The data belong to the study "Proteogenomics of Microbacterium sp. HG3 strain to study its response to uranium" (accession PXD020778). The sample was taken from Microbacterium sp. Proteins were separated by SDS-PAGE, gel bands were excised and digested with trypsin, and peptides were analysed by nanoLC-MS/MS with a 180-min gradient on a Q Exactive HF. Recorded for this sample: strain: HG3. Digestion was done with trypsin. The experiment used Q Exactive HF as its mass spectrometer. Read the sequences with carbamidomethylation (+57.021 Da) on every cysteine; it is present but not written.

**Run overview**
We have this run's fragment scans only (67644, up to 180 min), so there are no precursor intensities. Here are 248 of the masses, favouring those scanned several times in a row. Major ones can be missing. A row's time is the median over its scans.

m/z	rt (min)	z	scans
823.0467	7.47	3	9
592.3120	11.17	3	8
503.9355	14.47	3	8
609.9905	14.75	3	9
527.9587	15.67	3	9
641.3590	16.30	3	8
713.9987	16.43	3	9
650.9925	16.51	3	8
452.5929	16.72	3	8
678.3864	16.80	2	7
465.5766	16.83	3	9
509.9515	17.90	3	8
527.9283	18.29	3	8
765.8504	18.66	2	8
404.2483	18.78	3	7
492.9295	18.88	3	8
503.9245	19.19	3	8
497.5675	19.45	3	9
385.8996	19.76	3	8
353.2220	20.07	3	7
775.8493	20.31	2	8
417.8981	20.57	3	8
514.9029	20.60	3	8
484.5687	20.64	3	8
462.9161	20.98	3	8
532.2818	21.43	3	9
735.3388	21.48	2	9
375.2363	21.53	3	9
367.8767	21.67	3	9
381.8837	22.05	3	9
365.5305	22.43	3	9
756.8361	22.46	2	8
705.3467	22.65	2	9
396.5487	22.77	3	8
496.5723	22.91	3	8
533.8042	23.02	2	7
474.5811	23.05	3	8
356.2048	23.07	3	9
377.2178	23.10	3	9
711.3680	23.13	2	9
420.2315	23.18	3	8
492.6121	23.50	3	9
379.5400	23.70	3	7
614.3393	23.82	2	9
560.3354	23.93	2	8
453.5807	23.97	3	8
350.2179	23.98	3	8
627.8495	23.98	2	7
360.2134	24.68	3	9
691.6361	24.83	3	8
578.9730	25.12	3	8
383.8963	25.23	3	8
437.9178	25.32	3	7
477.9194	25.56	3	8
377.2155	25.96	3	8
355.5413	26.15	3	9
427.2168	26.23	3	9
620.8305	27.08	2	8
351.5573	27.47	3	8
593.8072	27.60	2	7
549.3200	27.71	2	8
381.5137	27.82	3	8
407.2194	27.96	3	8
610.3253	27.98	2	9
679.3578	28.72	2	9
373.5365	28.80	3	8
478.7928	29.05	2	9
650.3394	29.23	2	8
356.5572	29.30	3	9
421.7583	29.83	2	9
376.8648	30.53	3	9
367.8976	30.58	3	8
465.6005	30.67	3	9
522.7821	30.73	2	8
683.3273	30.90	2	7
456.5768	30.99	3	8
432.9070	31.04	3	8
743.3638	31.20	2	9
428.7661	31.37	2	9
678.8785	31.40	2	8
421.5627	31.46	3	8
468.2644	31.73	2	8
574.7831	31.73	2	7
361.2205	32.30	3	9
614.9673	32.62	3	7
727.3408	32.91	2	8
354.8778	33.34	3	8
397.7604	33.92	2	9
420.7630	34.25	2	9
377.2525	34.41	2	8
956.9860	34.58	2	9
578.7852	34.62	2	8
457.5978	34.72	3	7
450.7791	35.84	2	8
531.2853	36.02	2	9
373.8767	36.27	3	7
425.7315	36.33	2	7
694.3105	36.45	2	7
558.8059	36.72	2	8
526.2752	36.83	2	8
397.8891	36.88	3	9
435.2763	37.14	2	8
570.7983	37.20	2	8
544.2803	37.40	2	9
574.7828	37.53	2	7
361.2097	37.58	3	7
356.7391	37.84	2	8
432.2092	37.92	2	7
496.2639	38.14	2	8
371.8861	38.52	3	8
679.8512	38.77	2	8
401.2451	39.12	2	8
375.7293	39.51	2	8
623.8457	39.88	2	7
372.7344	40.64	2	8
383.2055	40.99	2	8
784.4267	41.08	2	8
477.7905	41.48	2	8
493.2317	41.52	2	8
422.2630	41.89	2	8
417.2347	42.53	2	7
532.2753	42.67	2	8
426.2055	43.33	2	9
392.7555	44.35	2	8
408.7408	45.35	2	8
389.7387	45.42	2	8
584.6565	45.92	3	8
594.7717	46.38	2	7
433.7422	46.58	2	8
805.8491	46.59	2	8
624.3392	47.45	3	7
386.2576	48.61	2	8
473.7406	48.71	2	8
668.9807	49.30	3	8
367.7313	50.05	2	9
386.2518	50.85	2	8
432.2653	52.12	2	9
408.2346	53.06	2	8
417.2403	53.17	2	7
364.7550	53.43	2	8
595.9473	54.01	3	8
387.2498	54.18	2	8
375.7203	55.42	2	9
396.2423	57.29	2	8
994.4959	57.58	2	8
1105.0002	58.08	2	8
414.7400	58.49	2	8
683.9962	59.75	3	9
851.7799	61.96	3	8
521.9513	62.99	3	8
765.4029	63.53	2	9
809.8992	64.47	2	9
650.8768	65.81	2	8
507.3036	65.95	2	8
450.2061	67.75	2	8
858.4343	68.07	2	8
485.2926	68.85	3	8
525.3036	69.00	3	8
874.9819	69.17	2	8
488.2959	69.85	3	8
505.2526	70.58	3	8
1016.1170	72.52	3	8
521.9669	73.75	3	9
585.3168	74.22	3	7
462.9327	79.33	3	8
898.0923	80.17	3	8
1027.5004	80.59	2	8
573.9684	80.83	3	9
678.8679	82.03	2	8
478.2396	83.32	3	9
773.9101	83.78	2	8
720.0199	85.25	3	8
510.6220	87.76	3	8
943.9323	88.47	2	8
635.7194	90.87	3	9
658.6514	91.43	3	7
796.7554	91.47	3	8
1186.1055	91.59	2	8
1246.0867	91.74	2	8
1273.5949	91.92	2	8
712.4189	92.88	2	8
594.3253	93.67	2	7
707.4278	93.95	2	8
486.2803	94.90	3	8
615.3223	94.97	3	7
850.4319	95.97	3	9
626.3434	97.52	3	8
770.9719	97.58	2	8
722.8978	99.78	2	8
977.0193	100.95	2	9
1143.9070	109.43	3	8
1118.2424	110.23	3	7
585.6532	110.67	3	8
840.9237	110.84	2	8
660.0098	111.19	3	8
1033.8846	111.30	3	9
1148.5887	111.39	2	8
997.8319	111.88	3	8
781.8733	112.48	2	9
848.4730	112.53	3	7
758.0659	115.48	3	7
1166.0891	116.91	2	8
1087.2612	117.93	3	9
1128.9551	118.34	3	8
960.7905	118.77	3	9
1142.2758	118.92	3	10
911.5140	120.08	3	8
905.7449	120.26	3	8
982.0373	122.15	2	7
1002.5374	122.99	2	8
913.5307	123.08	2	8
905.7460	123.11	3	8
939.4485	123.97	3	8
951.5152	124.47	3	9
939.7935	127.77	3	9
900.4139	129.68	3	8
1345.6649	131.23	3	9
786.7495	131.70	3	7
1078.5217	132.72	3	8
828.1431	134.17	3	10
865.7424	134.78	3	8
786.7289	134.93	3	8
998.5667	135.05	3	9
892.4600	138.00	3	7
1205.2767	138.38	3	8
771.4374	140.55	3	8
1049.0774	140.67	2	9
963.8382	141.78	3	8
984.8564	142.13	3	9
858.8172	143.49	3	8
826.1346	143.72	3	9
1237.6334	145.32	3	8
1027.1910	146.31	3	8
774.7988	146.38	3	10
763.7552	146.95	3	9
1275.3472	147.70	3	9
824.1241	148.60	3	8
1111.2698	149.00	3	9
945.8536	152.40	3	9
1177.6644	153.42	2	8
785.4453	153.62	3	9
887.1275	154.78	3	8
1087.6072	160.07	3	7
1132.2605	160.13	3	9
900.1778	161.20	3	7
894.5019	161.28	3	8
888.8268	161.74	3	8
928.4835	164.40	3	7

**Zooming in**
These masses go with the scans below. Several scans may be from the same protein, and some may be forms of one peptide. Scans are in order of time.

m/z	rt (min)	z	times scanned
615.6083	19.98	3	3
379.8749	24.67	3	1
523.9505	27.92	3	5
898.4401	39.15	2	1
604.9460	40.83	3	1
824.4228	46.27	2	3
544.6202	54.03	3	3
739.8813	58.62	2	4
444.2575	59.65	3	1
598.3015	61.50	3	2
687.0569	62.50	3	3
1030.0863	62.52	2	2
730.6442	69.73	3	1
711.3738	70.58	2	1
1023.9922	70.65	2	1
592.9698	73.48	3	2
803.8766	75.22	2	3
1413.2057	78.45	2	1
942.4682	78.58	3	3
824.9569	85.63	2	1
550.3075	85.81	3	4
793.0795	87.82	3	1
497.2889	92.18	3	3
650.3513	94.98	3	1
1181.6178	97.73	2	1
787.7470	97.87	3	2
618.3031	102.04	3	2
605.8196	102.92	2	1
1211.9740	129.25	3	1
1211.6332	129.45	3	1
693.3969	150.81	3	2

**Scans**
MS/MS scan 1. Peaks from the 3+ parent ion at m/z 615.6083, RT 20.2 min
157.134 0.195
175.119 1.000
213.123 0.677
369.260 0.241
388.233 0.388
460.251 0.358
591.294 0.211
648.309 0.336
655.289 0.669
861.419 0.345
Ranking:
- ALEHGM(+15.99)PPSGGM(+15.99)GMGIDR (90%)
Fragment matches:
y1	175.12
y4	460.25
y5	591.29
y6	648.31
b6	655.29
a2	157.13

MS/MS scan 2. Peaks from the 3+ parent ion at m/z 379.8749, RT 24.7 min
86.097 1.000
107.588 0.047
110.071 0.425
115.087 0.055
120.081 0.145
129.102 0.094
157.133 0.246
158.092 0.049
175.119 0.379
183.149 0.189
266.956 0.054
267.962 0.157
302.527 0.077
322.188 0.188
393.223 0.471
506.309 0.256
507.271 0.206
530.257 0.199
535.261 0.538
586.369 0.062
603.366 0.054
Ranking:
- YRGSAPLAFR (90%)
Fragment matches:
y1	175.12
y2	322.19
y3	393.22
y4	506.31
y5	603.37
b5	535.26
y1-NH3	158.09
a5	507.27
L/I immonium	86.10
F immonium	120.08

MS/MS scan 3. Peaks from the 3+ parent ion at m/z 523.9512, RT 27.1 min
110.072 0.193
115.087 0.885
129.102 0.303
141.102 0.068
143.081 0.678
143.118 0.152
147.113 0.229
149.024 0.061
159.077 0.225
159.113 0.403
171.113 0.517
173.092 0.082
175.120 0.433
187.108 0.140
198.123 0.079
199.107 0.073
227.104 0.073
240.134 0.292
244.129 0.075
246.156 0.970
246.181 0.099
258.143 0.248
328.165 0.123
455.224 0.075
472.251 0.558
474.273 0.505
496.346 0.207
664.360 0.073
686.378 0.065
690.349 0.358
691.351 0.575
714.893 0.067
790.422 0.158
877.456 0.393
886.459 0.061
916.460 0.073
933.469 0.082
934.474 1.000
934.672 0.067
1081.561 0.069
Ranking:
- AATGGGLRAELTPEAR (90%)
Fragment matches:
y1	175.12
y2	246.16
y4	472.25
y6	686.38
y8	886.46
b2	143.08
b3	244.13
y4-NH3	455.22
b12-NH3	1081.56
a2	115.09
Apparently also in the isolation window: IGSVSEPMVK, charge 2, m/z 523.78; its peaks: y1 147.11, b2 171.11, y2 246.18, b3 258.14, y4 474.27, y6 690.35, y9 933.47

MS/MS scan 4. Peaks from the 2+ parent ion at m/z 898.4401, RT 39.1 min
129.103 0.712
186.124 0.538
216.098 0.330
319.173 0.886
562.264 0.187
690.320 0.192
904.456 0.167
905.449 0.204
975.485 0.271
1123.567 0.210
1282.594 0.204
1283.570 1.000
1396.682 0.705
Ranking:
- NTGKLCFATLQAGDGSR (90%)
Fragment matches:
y3	319.17
y6	562.26
y7	690.32
y9	904.46
y10	975.49
y12	1282.59
b2	216.10

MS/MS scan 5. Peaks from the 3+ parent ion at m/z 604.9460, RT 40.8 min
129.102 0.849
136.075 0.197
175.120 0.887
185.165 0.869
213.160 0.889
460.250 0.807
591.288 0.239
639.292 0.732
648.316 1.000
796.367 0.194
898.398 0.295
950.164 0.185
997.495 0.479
Relative to scan 1, the neutral mass is about 31.99 Da lighter. Recurring here: scan 1's y1, y4, y5 and y6.
Ranking:
- ALEHGMPPSGGMGMGIDR (90%)
Fragment matches:
y1	175.12
y4	460.25
y5	591.29
y6	648.32
b6	639.29

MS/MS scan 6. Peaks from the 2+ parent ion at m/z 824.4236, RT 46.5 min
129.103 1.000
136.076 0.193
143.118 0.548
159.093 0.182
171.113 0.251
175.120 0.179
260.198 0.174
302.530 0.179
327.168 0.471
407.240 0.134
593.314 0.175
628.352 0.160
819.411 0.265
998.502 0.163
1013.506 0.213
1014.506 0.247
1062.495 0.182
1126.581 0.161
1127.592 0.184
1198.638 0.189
Ranking:
- GISSLKNEPEWM(+15.99)LK (90%)
Fragment matches:
y2	260.20
y4	593.31
y6	819.41
y8	1062.50
b2	171.11
y1-H2O	129.10
y8-CH4SO	998.50
b4-H2O	327.17
a2	143.12
W immonium	159.09

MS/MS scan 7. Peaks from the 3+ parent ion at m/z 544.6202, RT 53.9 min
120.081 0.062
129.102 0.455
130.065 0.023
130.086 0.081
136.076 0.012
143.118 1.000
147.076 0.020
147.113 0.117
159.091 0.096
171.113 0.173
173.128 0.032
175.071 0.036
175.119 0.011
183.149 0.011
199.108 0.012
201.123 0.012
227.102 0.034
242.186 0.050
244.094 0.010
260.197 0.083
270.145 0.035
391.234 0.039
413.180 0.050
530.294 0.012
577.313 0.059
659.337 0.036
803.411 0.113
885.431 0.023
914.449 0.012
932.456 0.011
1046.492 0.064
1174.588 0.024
Against scan 6, this peptide measures about 15.99 Da lighter. Recurring here: that scan's b2 and y2. Shifted by that mass: that scan's y4 to 577.31, y6 to 803.41, y8 to 1046.49.
Ranking:
- GISSLKNEPEWMLK (99%)
Fragment matches:
y1	147.11
y2	260.20
y3	391.23
y4	577.31
y6	803.41
y7	932.46
y8	1046.49
y9	1174.59
b2	171.11
y1-H2O	129.10
y1-NH3	130.09
y2-H2O	242.19
y7-H2O	914.45
a2	143.12
int(SS-CO)	147.08
int(IS-CO)	173.13
int(SS)	175.07
int(EP-CO)	199.11
int(IS)	201.12
int(EP)	227.10
int(NE)	244.09
int(PEW)	413.18
W immonium	159.09

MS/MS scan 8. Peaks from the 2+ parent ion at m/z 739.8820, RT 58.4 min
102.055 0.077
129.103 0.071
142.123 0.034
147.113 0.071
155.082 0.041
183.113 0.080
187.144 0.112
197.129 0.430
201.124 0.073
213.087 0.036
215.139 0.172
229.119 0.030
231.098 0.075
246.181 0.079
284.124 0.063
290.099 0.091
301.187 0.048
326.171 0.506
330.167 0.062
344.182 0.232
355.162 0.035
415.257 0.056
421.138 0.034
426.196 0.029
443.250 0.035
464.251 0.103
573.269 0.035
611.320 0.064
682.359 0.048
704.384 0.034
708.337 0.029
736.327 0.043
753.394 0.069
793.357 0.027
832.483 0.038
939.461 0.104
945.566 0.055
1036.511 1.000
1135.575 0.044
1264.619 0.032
Ranking:
- LTEVPGEAAFYGPK (99%)
Fragment matches:
y1	147.11
y3	301.19
y4	464.25
y5	611.32
y6	682.36
y7	753.39
y9	939.46
y10	1036.51
y11	1135.58
y12	1264.62
b2	215.14
b3	344.18
b4	443.25
y1-H2O	129.10
b2-H2O	197.13
b3-H2O	326.17
a2	187.14
a4	415.26
int(PG)	155.08
int(EV-CO)	201.12
int(TE-H2O)	213.09
int(EV)	229.12
int(TE)	231.10
int(PGE)	284.12
int(TEV)	330.17
int(PGEA)	355.16
int(PGEAA)	426.20
int(PGEAAF)	573.27
E immonium	102.06
Apparently also in the isolation window: SSDMILKLETDVK, charge 2, m/z 739.89; its peaks: y2 246.18, b3 290.10, b4 421.14, y6 704.38, y7 832.48, y8 945.57

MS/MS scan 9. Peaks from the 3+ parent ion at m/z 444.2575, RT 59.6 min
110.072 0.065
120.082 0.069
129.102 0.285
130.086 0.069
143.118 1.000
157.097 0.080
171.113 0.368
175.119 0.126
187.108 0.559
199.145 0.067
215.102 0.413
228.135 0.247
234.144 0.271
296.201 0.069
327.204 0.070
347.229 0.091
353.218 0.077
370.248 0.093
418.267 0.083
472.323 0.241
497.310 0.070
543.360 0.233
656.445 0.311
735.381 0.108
Ranking:
- GLAGVVVDTTAISK (90%)
Fragment matches:
y2	234.14
y3	347.23
y4	418.27
y7	735.38
b2	171.11
b6	497.31
y1-H2O	129.10
y1-NH3	130.09
a2	143.12
int(GV)	157.10
int(VD-CO)	187.11
int(VV)	199.15
int(VD)	215.10
int(AGV)	228.14
int(AGVV)	327.20

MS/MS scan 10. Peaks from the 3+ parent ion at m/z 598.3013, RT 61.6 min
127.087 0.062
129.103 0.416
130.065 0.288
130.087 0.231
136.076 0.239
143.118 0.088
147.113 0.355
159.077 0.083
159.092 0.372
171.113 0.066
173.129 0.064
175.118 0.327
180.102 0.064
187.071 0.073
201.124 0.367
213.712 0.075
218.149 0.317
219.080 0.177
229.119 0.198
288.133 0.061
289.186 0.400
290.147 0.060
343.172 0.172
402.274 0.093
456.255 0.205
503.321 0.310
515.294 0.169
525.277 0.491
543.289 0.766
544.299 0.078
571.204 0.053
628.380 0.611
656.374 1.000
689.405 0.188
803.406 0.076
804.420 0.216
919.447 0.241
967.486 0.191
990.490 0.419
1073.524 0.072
Ranking:
- RGELSIM(+15.99)ADDWTIAAK (99%)
Fragment matches:
y1	147.11
y2	218.15
y3	289.19
y4	402.27
y5	503.32
y6	689.41
y7	804.42
y8	919.45
y9	990.49
b3	343.17
b4	456.26
b5	543.29
b6	656.37
b7	803.41
y1-H2O	129.10
y1-NH3	130.09
y2-NH3	201.12
y10-CH4SO	1073.52
b5-H2O	525.28
a5	515.29
a6	628.38
int(GE-CO)	159.08
int(GE)	187.07
int(M(+15.99)A)	219.08
int(WT)	288.13
W immonium	159.09

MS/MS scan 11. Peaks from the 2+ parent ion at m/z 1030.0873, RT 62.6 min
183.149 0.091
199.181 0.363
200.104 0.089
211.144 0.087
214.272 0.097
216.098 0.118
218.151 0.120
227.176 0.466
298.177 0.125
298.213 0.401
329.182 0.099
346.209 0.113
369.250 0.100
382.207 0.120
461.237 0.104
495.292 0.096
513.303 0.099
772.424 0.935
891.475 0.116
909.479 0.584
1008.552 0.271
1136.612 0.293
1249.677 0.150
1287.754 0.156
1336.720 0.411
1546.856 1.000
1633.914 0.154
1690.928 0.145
Ranking:
- LLAAGSPLSIQVHPTIDQAK (90%)
Fragment matches:
y2	218.15
y3	346.21
y4	461.24
y7	772.42
y8	909.48
y9	1008.55
y10	1136.61
y11	1249.68
y12	1336.72
y14	1546.86
y15	1633.91
y16	1690.93
b2	227.18
b3	298.21
b4	369.25
b6	513.30
b13	1287.75
y3-NH3	329.18
y8-H2O	891.48
b6-H2O	495.29
a2	199.18
int(PL-CO)	183.15
int(QA)	200.10
int(PL)	211.14
int(AGS)	216.10
int(SPL)	298.18

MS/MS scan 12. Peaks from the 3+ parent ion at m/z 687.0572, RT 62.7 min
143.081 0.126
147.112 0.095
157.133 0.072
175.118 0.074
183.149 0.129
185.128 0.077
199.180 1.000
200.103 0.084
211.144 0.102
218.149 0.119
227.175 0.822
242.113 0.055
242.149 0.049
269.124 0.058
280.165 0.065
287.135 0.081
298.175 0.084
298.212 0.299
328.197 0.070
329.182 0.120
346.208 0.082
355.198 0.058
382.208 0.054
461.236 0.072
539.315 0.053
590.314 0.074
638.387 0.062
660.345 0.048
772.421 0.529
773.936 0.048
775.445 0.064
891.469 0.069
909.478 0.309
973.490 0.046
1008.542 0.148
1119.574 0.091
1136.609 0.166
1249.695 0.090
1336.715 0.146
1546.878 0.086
Same neutral mass as scan 11, in a different charge state and at about the same time. Shared peaks include that scan's y4, y7, y8, y9, y10, y11, y12 and y14.
Ranking:
- LLAAGSPLSIQVHPTIDQAK (99%)
Fragment matches:
y1	147.11
y2	218.15
y3	346.21
y4	461.24
y7	772.42
y8	909.48
y9	1008.54
y10	1136.61
y11	1249.70
y12	1336.72
y14	1546.88
y14++	773.94
b2	227.18
b3	298.21
y3-H2O	328.20
y3-NH3	329.18
y8-H2O	891.47
y10-NH3	1119.57
y12-NH3++	660.35
a2	199.18
int(AA)	143.08
int(LA-CO)	157.13
int(PL-CO)	183.15
int(LA)	185.13
int(QA)	200.10
int(PL)	211.14
int(GSP)	242.11
int(IQ)	242.15
int(SPL-H2O)	280.17
int(AAGS)	287.14
int(SPL)	298.18
int(GSPL)	355.20
int(PLSIQ)	539.32
int(PLSIQV)	638.39

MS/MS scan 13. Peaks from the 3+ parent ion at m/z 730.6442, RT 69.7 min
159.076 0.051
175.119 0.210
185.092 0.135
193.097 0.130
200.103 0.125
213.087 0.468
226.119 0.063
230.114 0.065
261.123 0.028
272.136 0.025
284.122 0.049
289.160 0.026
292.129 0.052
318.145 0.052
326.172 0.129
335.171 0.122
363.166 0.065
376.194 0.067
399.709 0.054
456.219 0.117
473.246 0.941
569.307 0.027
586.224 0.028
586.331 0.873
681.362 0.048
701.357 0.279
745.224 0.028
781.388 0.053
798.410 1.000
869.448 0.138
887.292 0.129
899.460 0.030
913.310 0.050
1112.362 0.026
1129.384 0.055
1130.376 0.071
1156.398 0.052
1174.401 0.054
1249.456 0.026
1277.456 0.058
Ranking: unidentified

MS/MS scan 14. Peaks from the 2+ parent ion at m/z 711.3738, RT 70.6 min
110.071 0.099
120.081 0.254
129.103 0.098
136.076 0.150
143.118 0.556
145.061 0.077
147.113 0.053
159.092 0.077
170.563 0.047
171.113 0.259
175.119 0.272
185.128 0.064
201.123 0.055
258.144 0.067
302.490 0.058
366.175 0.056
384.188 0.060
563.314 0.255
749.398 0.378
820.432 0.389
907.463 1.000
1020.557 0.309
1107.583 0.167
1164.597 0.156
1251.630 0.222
Ranking:
- GLSGSISAWSSITR (99%)
Fragment matches:
y1	175.12
y5	563.31
y6	749.40
y7	820.43
y8	907.46
y9	1020.56
y10	1107.58
y11	1164.60
y12	1251.63
b2	171.11
b3	258.14
b5-H2O	384.19
a2	143.12
int(SG)	145.06
int(LS)	201.12
W immonium	159.09

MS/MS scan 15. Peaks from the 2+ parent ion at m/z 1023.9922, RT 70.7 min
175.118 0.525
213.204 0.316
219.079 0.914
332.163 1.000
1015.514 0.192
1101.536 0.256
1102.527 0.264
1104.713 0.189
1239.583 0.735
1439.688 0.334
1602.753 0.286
Ranking:
- SMILYAEHSFNASTFTAR as its M+1 isotope (45%)
- SMILYAEHSFN(+0.98)ASTFTAR (10%)
A deamidated peptide is hard to tell from a heavier isotope of the unmodified one.
Fragment matches for the leading candidate:
y1	175.12
y10	1101.54
b2	219.08
b3	332.16

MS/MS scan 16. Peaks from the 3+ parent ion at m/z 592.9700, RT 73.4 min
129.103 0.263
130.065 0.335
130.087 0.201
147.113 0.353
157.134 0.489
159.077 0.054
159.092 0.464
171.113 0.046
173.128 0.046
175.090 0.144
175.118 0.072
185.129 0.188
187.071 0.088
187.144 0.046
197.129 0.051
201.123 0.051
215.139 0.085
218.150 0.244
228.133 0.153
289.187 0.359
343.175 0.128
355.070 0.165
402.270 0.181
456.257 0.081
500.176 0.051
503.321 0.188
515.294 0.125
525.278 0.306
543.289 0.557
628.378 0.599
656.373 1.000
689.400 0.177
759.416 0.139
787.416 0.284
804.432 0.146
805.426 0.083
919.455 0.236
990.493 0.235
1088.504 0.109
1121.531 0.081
Compared with scan 10, this peptide measures about 15.99 Da lighter. The peaks in common include scan 10's y2, y3, y4, y5, y6, y7, y8 and y9. Shifted by that mass: scan 10's b7 to 787.42.
Ranking:
- RGELSIMADDWTIAAK (99%)
Fragment matches:
y1	147.11
y2	218.15
y3	289.19
y4	402.27
y5	503.32
y6	689.40
y7	804.43
y8	919.46
y9	990.49
y10	1121.53
b3	343.18
b4	456.26
b5	543.29
b6	656.37
b7	787.42
b10	1088.50
y1-H2O	129.10
y1-NH3	130.09
y2-NH3	201.12
b5-H2O	525.28
a5	515.29
a6	628.38
a7	759.42
int(IA-CO)	157.13
int(GE-CO)	159.08
int(IA)	185.13
int(GE)	187.07
int(TI-CO)	187.14
int(TI-H2O)	197.13
int(TI)	215.14
W immonium	159.09

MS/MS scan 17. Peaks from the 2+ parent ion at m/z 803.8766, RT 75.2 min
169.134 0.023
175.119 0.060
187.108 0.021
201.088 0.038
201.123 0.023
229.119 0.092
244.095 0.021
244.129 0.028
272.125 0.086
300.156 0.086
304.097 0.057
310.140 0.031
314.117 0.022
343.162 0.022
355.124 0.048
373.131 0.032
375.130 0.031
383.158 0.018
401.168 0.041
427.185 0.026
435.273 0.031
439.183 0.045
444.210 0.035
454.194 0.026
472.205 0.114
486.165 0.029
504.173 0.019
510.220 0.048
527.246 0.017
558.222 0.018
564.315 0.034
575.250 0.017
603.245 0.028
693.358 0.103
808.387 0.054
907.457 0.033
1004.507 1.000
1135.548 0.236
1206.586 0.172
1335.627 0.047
Ranking:
- GDVEAMPVDEEFLR (99%)
Fragment matches:
y1	175.12
y3	435.27
y4	564.32
y5	693.36
y6	808.39
y7	907.46
y8	1004.51
y9	1135.55
y10	1206.59
y11	1335.63
b3	272.13
b4	401.17
b5	472.21
b6	603.25
b4-H2O	383.16
b5-H2O	454.19
a3	244.13
a5	444.21
a6	575.25
int(EA)	201.09
int(VE-CO)	201.12
int(VE)	229.12
int(VEA)	300.16

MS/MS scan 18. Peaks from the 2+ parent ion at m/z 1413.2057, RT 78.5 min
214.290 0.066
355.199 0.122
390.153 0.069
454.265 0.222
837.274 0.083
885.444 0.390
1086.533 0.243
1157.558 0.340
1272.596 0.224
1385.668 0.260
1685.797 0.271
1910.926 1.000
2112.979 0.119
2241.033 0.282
Ranking:
- TAVSLIGASDPGAGGSVLDAGGSPEQNLER (90%)
Fragment matches:
y7	885.44
y10	1086.53
y11	1157.56
y12	1272.60
y13	1385.67
y17	1685.80
y20	1910.93
y22	2112.98
y24	2241.03
b5-H2O	454.27

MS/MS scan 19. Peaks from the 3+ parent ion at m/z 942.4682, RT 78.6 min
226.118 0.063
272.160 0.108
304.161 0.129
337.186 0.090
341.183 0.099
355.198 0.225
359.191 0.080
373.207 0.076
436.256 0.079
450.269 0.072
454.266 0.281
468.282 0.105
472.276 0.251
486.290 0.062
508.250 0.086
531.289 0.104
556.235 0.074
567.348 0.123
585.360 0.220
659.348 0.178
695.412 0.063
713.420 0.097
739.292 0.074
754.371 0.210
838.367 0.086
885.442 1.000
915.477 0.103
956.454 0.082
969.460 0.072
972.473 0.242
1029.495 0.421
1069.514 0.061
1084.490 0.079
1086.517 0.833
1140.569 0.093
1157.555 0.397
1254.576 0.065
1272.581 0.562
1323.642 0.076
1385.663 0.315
Same neutral mass as scan 18, at another charge and at about the same time. The peaks in common include that scan's y7, y10, y11, y12 and y13.
Ranking:
- TAVSLIGASDPGAGGSVLDAGGSPEQNLER (99%)
Fragment matches:
y2	304.16
y4	531.29
y5	659.35
y7	885.44
y8	972.47
y9	1029.50
y10	1086.52
y11	1157.56
y12	1272.58
y13	1385.66
b3	272.16
b4	359.19
b5	472.28
b6	585.36
b8	713.42
b10	915.48
y12-H2O	1254.58
b4-H2O	341.18
b5-H2O	454.27
b6-H2O	567.35
b8-H2O	695.41
b16-H2O	1323.64
int(PGA)	226.12

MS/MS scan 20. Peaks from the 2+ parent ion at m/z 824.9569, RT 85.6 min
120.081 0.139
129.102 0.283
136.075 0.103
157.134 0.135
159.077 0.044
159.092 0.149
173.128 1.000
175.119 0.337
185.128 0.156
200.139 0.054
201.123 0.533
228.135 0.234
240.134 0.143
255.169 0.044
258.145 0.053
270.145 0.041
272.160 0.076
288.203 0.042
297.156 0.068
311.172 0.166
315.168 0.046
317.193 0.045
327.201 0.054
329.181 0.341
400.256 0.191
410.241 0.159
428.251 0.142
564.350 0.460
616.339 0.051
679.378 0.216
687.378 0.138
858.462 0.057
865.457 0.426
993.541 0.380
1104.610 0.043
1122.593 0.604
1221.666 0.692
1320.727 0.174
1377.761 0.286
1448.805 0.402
Ranking:
- SIAGVVEKWDLYIR (99%)
Fragment matches:
y1	175.12
y2	288.20
y4	564.35
y5	679.38
y6	865.46
y7	993.54
y8	1122.59
y9	1221.67
y10	1320.73
y11	1377.76
b2	201.12
b3	272.16
b4	329.18
b5	428.25
b4-H2O	311.17
b5-H2O	410.24
a2	173.13
a5	400.26
int(IA-CO)	157.13
int(IA)	185.13
int(AGV)	228.14
int(EK-H2O)	240.13
int(EK)	258.15
int(AGVV)	327.20
Y immonium	136.08
W immonium	159.09

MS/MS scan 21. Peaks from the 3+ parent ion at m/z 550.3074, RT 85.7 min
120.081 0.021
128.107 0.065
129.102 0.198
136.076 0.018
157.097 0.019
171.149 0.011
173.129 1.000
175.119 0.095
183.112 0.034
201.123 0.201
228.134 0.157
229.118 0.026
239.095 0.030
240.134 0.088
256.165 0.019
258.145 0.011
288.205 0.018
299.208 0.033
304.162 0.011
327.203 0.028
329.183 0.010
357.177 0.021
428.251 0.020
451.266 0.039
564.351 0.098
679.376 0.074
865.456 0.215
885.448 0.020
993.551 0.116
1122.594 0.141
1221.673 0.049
The same neutral mass as scan 20, at another charge and at about the same time. Recurring here: that scan's y1, y2, y4, y5, y6, y7, y8 and y9.
Ranking:
- SIAGVVEKWDLYIR (98%)
Fragment matches:
y1	175.12
y2	288.21
y3	451.27
y4	564.35
y5	679.38
y6	865.46
y7	993.55
y8	1122.59
y9	1221.67
b2	201.12
b4	329.18
b5	428.25
b2-H2O	183.11
a2	173.13
int(GV-CO)	129.10
int(GV)	157.10
int(AGV)	228.13
int(VE)	229.12
int(EK-H2O)	240.13
int(GVV)	256.17
int(EK)	258.15
int(AGVV)	327.20
Y immonium	136.08

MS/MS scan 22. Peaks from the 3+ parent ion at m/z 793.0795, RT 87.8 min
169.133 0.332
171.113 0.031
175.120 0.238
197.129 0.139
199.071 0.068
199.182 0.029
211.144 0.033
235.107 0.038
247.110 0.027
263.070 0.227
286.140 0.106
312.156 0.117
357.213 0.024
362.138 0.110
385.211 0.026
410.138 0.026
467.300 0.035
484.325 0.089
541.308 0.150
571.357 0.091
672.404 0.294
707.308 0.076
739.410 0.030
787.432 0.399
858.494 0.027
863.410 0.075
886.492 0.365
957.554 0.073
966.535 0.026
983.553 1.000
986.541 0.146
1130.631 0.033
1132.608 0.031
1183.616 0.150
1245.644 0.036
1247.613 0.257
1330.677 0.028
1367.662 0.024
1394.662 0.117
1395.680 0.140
Ranking:
- GDLVRPTFVM(+15.99)DFPVDTSPLVR (99%)
Fragment matches:
y1	175.12
y4	484.33
y5	571.36
y6	672.40
y7	787.43
y9	983.55
y10	1130.63
y11	1245.64
b3	286.14
b4	385.21
b5	541.31
b7	739.41
b11	1247.61
y4-NH3	467.30
y9-NH3	966.54
b11-CH4SO	1183.62
b12-CH4SO	1330.68
a4	357.21
int(PV-CO)	169.13
int(PV)	197.13
int(PL)	211.14
int(VM(+15.99))	247.11
int(M(+15.99)D)	263.07
int(PVD)	312.16
int(VM(+15.99)D)	362.14
int(M(+15.99)DF)	410.14
int(PTFVM(+15.99)D)	707.31

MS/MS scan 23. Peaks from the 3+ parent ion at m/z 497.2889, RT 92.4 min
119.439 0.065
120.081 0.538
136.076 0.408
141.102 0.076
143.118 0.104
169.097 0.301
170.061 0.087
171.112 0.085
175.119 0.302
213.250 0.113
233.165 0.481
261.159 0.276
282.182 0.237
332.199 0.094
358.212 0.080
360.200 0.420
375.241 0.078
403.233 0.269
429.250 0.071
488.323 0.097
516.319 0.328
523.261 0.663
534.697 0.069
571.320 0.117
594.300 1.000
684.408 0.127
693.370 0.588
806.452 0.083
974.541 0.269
Ranking:
- LFAALPAIVAYGQR (99%)
Fragment matches:
y1	175.12
y3	360.20
y4	523.26
y5	594.30
y6	693.37
y7	806.45
y9	974.54
b2	261.16
b3	332.20
b4	403.23
b5	516.32
b7	684.41
y11-NH3++	571.32
a2	233.17
a4	375.24
a5	488.32
int(PA-CO)	141.10
int(VA-CO)	143.12
int(PA)	169.10
int(VA)	171.11
int(ALP)	282.18
F immonium	120.08
Y immonium	136.08

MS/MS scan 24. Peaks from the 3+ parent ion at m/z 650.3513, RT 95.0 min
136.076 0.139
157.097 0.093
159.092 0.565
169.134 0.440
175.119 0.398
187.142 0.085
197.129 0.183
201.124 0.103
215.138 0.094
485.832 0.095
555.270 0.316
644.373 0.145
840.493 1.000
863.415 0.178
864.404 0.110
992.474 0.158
Ranking:
- WRPDPAWTVPVLAGLDR (90%)
Fragment matches:
y1	175.12
y6	644.37
y8	840.49
b4	555.27
b8-H2O	992.47
int(VP-CO)	169.13
int(VP)	197.13
int(TV)	201.12
W immonium	159.09

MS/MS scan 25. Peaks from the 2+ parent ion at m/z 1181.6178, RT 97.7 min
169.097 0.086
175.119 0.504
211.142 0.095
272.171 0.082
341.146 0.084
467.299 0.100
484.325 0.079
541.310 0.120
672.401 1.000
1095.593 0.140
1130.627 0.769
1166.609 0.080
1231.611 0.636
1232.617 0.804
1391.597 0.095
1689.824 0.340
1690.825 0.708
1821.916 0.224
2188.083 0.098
Ranking:
- GDLVRPTFVMDFPVDTSPLVR as its M+1 isotope (90%)
Fragment matches:
y1	175.12
y4	484.33
y6	672.40
y10	1130.63
b5	541.31
b11	1231.61
b15	1689.82
y4-NH3	467.30
int(PL)	211.14
b11 13C	1232.62
b15 13C	1690.83

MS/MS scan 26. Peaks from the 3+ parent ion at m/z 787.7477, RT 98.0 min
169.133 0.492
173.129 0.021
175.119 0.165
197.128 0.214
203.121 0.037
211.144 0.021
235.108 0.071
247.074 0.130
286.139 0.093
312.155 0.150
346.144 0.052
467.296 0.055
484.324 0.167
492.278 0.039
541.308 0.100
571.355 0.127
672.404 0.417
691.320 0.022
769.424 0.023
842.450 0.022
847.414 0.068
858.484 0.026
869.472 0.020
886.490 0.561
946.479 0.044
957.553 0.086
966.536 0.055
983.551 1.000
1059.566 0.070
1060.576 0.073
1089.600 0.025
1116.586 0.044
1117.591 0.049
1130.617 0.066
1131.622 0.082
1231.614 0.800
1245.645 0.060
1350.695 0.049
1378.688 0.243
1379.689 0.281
Against scan 22, the neutral mass is about 16.00 Da lighter. Recurring here: scan 22's b5, y1, y4, y5, y6, y9, y10 and y11. Moved by the same mass: scan 22's b11 to 1231.61.
Ranking:
- GDLVRPTFVMDFPVDTSPLVR (99%)
Fragment matches:
y1	175.12
y4	484.32
y5	571.36
y6	672.40
y9	983.55
y9++	492.28
y10	1130.62
y11	1245.65
b3	286.14
b5	541.31
b10	1116.59
b11	1231.61
b12	1378.69
y4-NH3	467.30
y7-H2O	769.42
y8-NH3	869.47
a12	1350.70
int(PV-CO)	169.13
int(PV)	197.13
int(PL)	211.14
int(MD)	247.07
int(PVD)	312.16
int(VMD)	346.14
b10 13C	1117.59
y10 13C	1131.62
b12 13C	1379.69

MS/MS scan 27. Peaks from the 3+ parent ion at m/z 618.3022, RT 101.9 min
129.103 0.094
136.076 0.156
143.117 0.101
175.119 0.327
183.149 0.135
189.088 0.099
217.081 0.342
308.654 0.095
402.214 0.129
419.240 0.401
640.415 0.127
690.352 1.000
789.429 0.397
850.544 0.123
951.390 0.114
Ranking:
- SEIEEYAELVAAEPFR (90%)
Fragment matches:
y1	175.12
y3	419.24
y6	690.35
y7	789.43
b2	217.08
b8	951.39
y3-NH3	402.21
a2	189.09
Y immonium	136.08

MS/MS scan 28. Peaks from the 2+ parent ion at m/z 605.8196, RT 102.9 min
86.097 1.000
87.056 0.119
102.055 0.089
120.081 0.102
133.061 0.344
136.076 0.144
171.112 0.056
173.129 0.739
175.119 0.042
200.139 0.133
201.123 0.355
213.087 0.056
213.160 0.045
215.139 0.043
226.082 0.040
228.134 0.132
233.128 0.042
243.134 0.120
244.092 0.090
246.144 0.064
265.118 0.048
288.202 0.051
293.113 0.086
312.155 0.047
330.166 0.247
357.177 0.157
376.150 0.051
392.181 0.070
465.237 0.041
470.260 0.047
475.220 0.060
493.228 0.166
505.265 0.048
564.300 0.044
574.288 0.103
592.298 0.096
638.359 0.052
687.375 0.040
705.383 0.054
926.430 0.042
Ranking: none found

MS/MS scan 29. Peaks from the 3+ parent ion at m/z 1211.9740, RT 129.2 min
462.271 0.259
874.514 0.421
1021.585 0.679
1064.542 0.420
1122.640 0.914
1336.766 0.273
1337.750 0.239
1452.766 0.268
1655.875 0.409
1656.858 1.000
Ranking:
- KGIYPNLDYPSGPAYNLIGFDTLTFTPLFVAAR as its M+2 isotope (55%)
Fragment matches:
y8	874.51
y9	1021.59
y10	1122.64
y12	1336.77
y15	1655.88
b4	462.27
b9	1064.54

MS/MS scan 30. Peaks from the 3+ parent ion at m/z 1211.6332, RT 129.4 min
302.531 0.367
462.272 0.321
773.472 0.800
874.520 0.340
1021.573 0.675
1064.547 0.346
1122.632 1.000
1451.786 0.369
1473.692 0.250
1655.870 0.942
Ranking:
- KGIYPNLDYPSGPAYNLIGFDTLTFTPLFVAAR as its M+1 isotope (75%)
- KGIYPNLDYPSGPAYN(+0.98)LIGFDTLTFTPLFVAAR (15%)
A deamidated peptide is hard to tell from a heavier isotope of the unmodified one.
Fragment matches for the leading candidate:
y7	773.47
y8	874.52
y9	1021.57
y10	1122.63
y13	1451.79
y15	1655.87
b4	462.27
b9	1064.55

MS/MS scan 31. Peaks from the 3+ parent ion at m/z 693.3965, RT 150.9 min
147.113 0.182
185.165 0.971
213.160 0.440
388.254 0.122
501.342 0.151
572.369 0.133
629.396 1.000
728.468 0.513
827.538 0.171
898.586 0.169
Ranking:
- VITSTLSDIYSAVVGAIGALK (65%)
- VITSTLSDLYSAVVGAIGALK (20%)
The sequence fits with Ile and with Leu.
Fragment matches for the leading candidate:
y1	147.11
y4	388.25
y5	501.34
y6	572.37
y7	629.40
y8	728.47
y9	827.54
y10	898.59
b2	213.16
a2	185.17

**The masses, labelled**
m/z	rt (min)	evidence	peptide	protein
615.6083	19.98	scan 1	ALEHGM(+15.99)PPSGGM(+15.99)GMGIDR	lysS
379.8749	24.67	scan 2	YRGSAPLAFR	-
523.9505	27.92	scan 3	AATGGGLRAELTPEAR	-
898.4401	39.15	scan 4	NTGKLCFATLQAGDGSR	lysS
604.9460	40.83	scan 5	ALEHGMPPSGGMGMGIDR	lysS
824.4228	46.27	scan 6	GISSLKNEPEWM(+15.99)LK	-
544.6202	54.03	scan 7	GISSLKNEPEWMLK	-
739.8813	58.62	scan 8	LTEVPGEAAFYGPK	-
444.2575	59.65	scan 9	GLAGVVVDTTAISK	Citrate synthase (A0AAD3ZYN8)
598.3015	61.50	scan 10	RGELSIM(+15.99)ADDWTIAAK	lysS
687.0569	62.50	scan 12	LLAAGSPLSIQVHPTIDQAK	-
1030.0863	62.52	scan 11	LLAAGSPLSIQVHPTIDQAK	-
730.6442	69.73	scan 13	unknown	-
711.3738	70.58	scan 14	GLSGSISAWSSITR	-
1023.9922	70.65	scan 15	SMILYAEHSFNASTFTAR as its M+1 isotope (only a guess)	Citrate synthase (A0AAD3ZYN8), if the peptide is right
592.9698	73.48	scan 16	RGELSIMADDWTIAAK	lysS
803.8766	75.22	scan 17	GDVEAMPVDEEFLR	lysS
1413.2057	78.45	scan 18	TAVSLIGASDPGAGGSVLDAGGSPEQNLER	Citrate synthase (A0AAD3ZYN8)
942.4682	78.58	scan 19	TAVSLIGASDPGAGGSVLDAGGSPEQNLER	Citrate synthase (A0AAD3ZYN8)
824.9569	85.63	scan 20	SIAGVVEKWDLYIR	lysS
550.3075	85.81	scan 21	SIAGVVEKWDLYIR	lysS
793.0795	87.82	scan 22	GDLVRPTFVM(+15.99)DFPVDTSPLVR	lysS
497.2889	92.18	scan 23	LFAALPAIVAYGQR	Citrate synthase (A0AAD3ZYN8)
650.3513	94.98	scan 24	WRPDPAWTVPVLAGLDR	-
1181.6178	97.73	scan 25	GDLVRPTFVMDFPVDTSPLVR as its M+1 isotope	lysS
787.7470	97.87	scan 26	GDLVRPTFVMDFPVDTSPLVR	lysS
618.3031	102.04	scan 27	SEIEEYAELVAAEPFR	-
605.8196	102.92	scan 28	unknown	-
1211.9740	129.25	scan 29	KGIYPNLDYPSGPAYNLIGFDTLTFTPLFVAAR as its M+2 isotope (uncertain)	Citrate synthase (A0AAD3ZYN8), if the peptide is right
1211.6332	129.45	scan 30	KGIYPNLDYPSGPAYNLIGFDTLTFTPLFVAAR as its M+1 isotope (uncertain)	Citrate synthase (A0AAD3ZYN8)
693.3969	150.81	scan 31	VITSTLSDIYSAVVGAIGALK (I or L uncertain)	Citrate synthase (A0AAD3ZYN8)

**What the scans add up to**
- Scans 1, 4, 5, 10, 16, 17, 20, 21, 22, 25 and 26: 6 peptides of Lysine--tRNA ligase (lysS, A0ACD4B866, Microbacterium maritypicum). These scans cover residues 88-104, 143-158, 391-411, 415-428 and 459-490 of its 510 residues.
- Scans 9, 18, 19, 23, 30 and 31: 5 peptides of Citrate synthase (F6W70_01640, A0AAD3ZYN8, Microbacterium maritypicum). These scans cover residues 9-22, 100-129, 133-146, 204-224 and 311-343 of its 377 residues. Scans 15 and 29 may belong here too.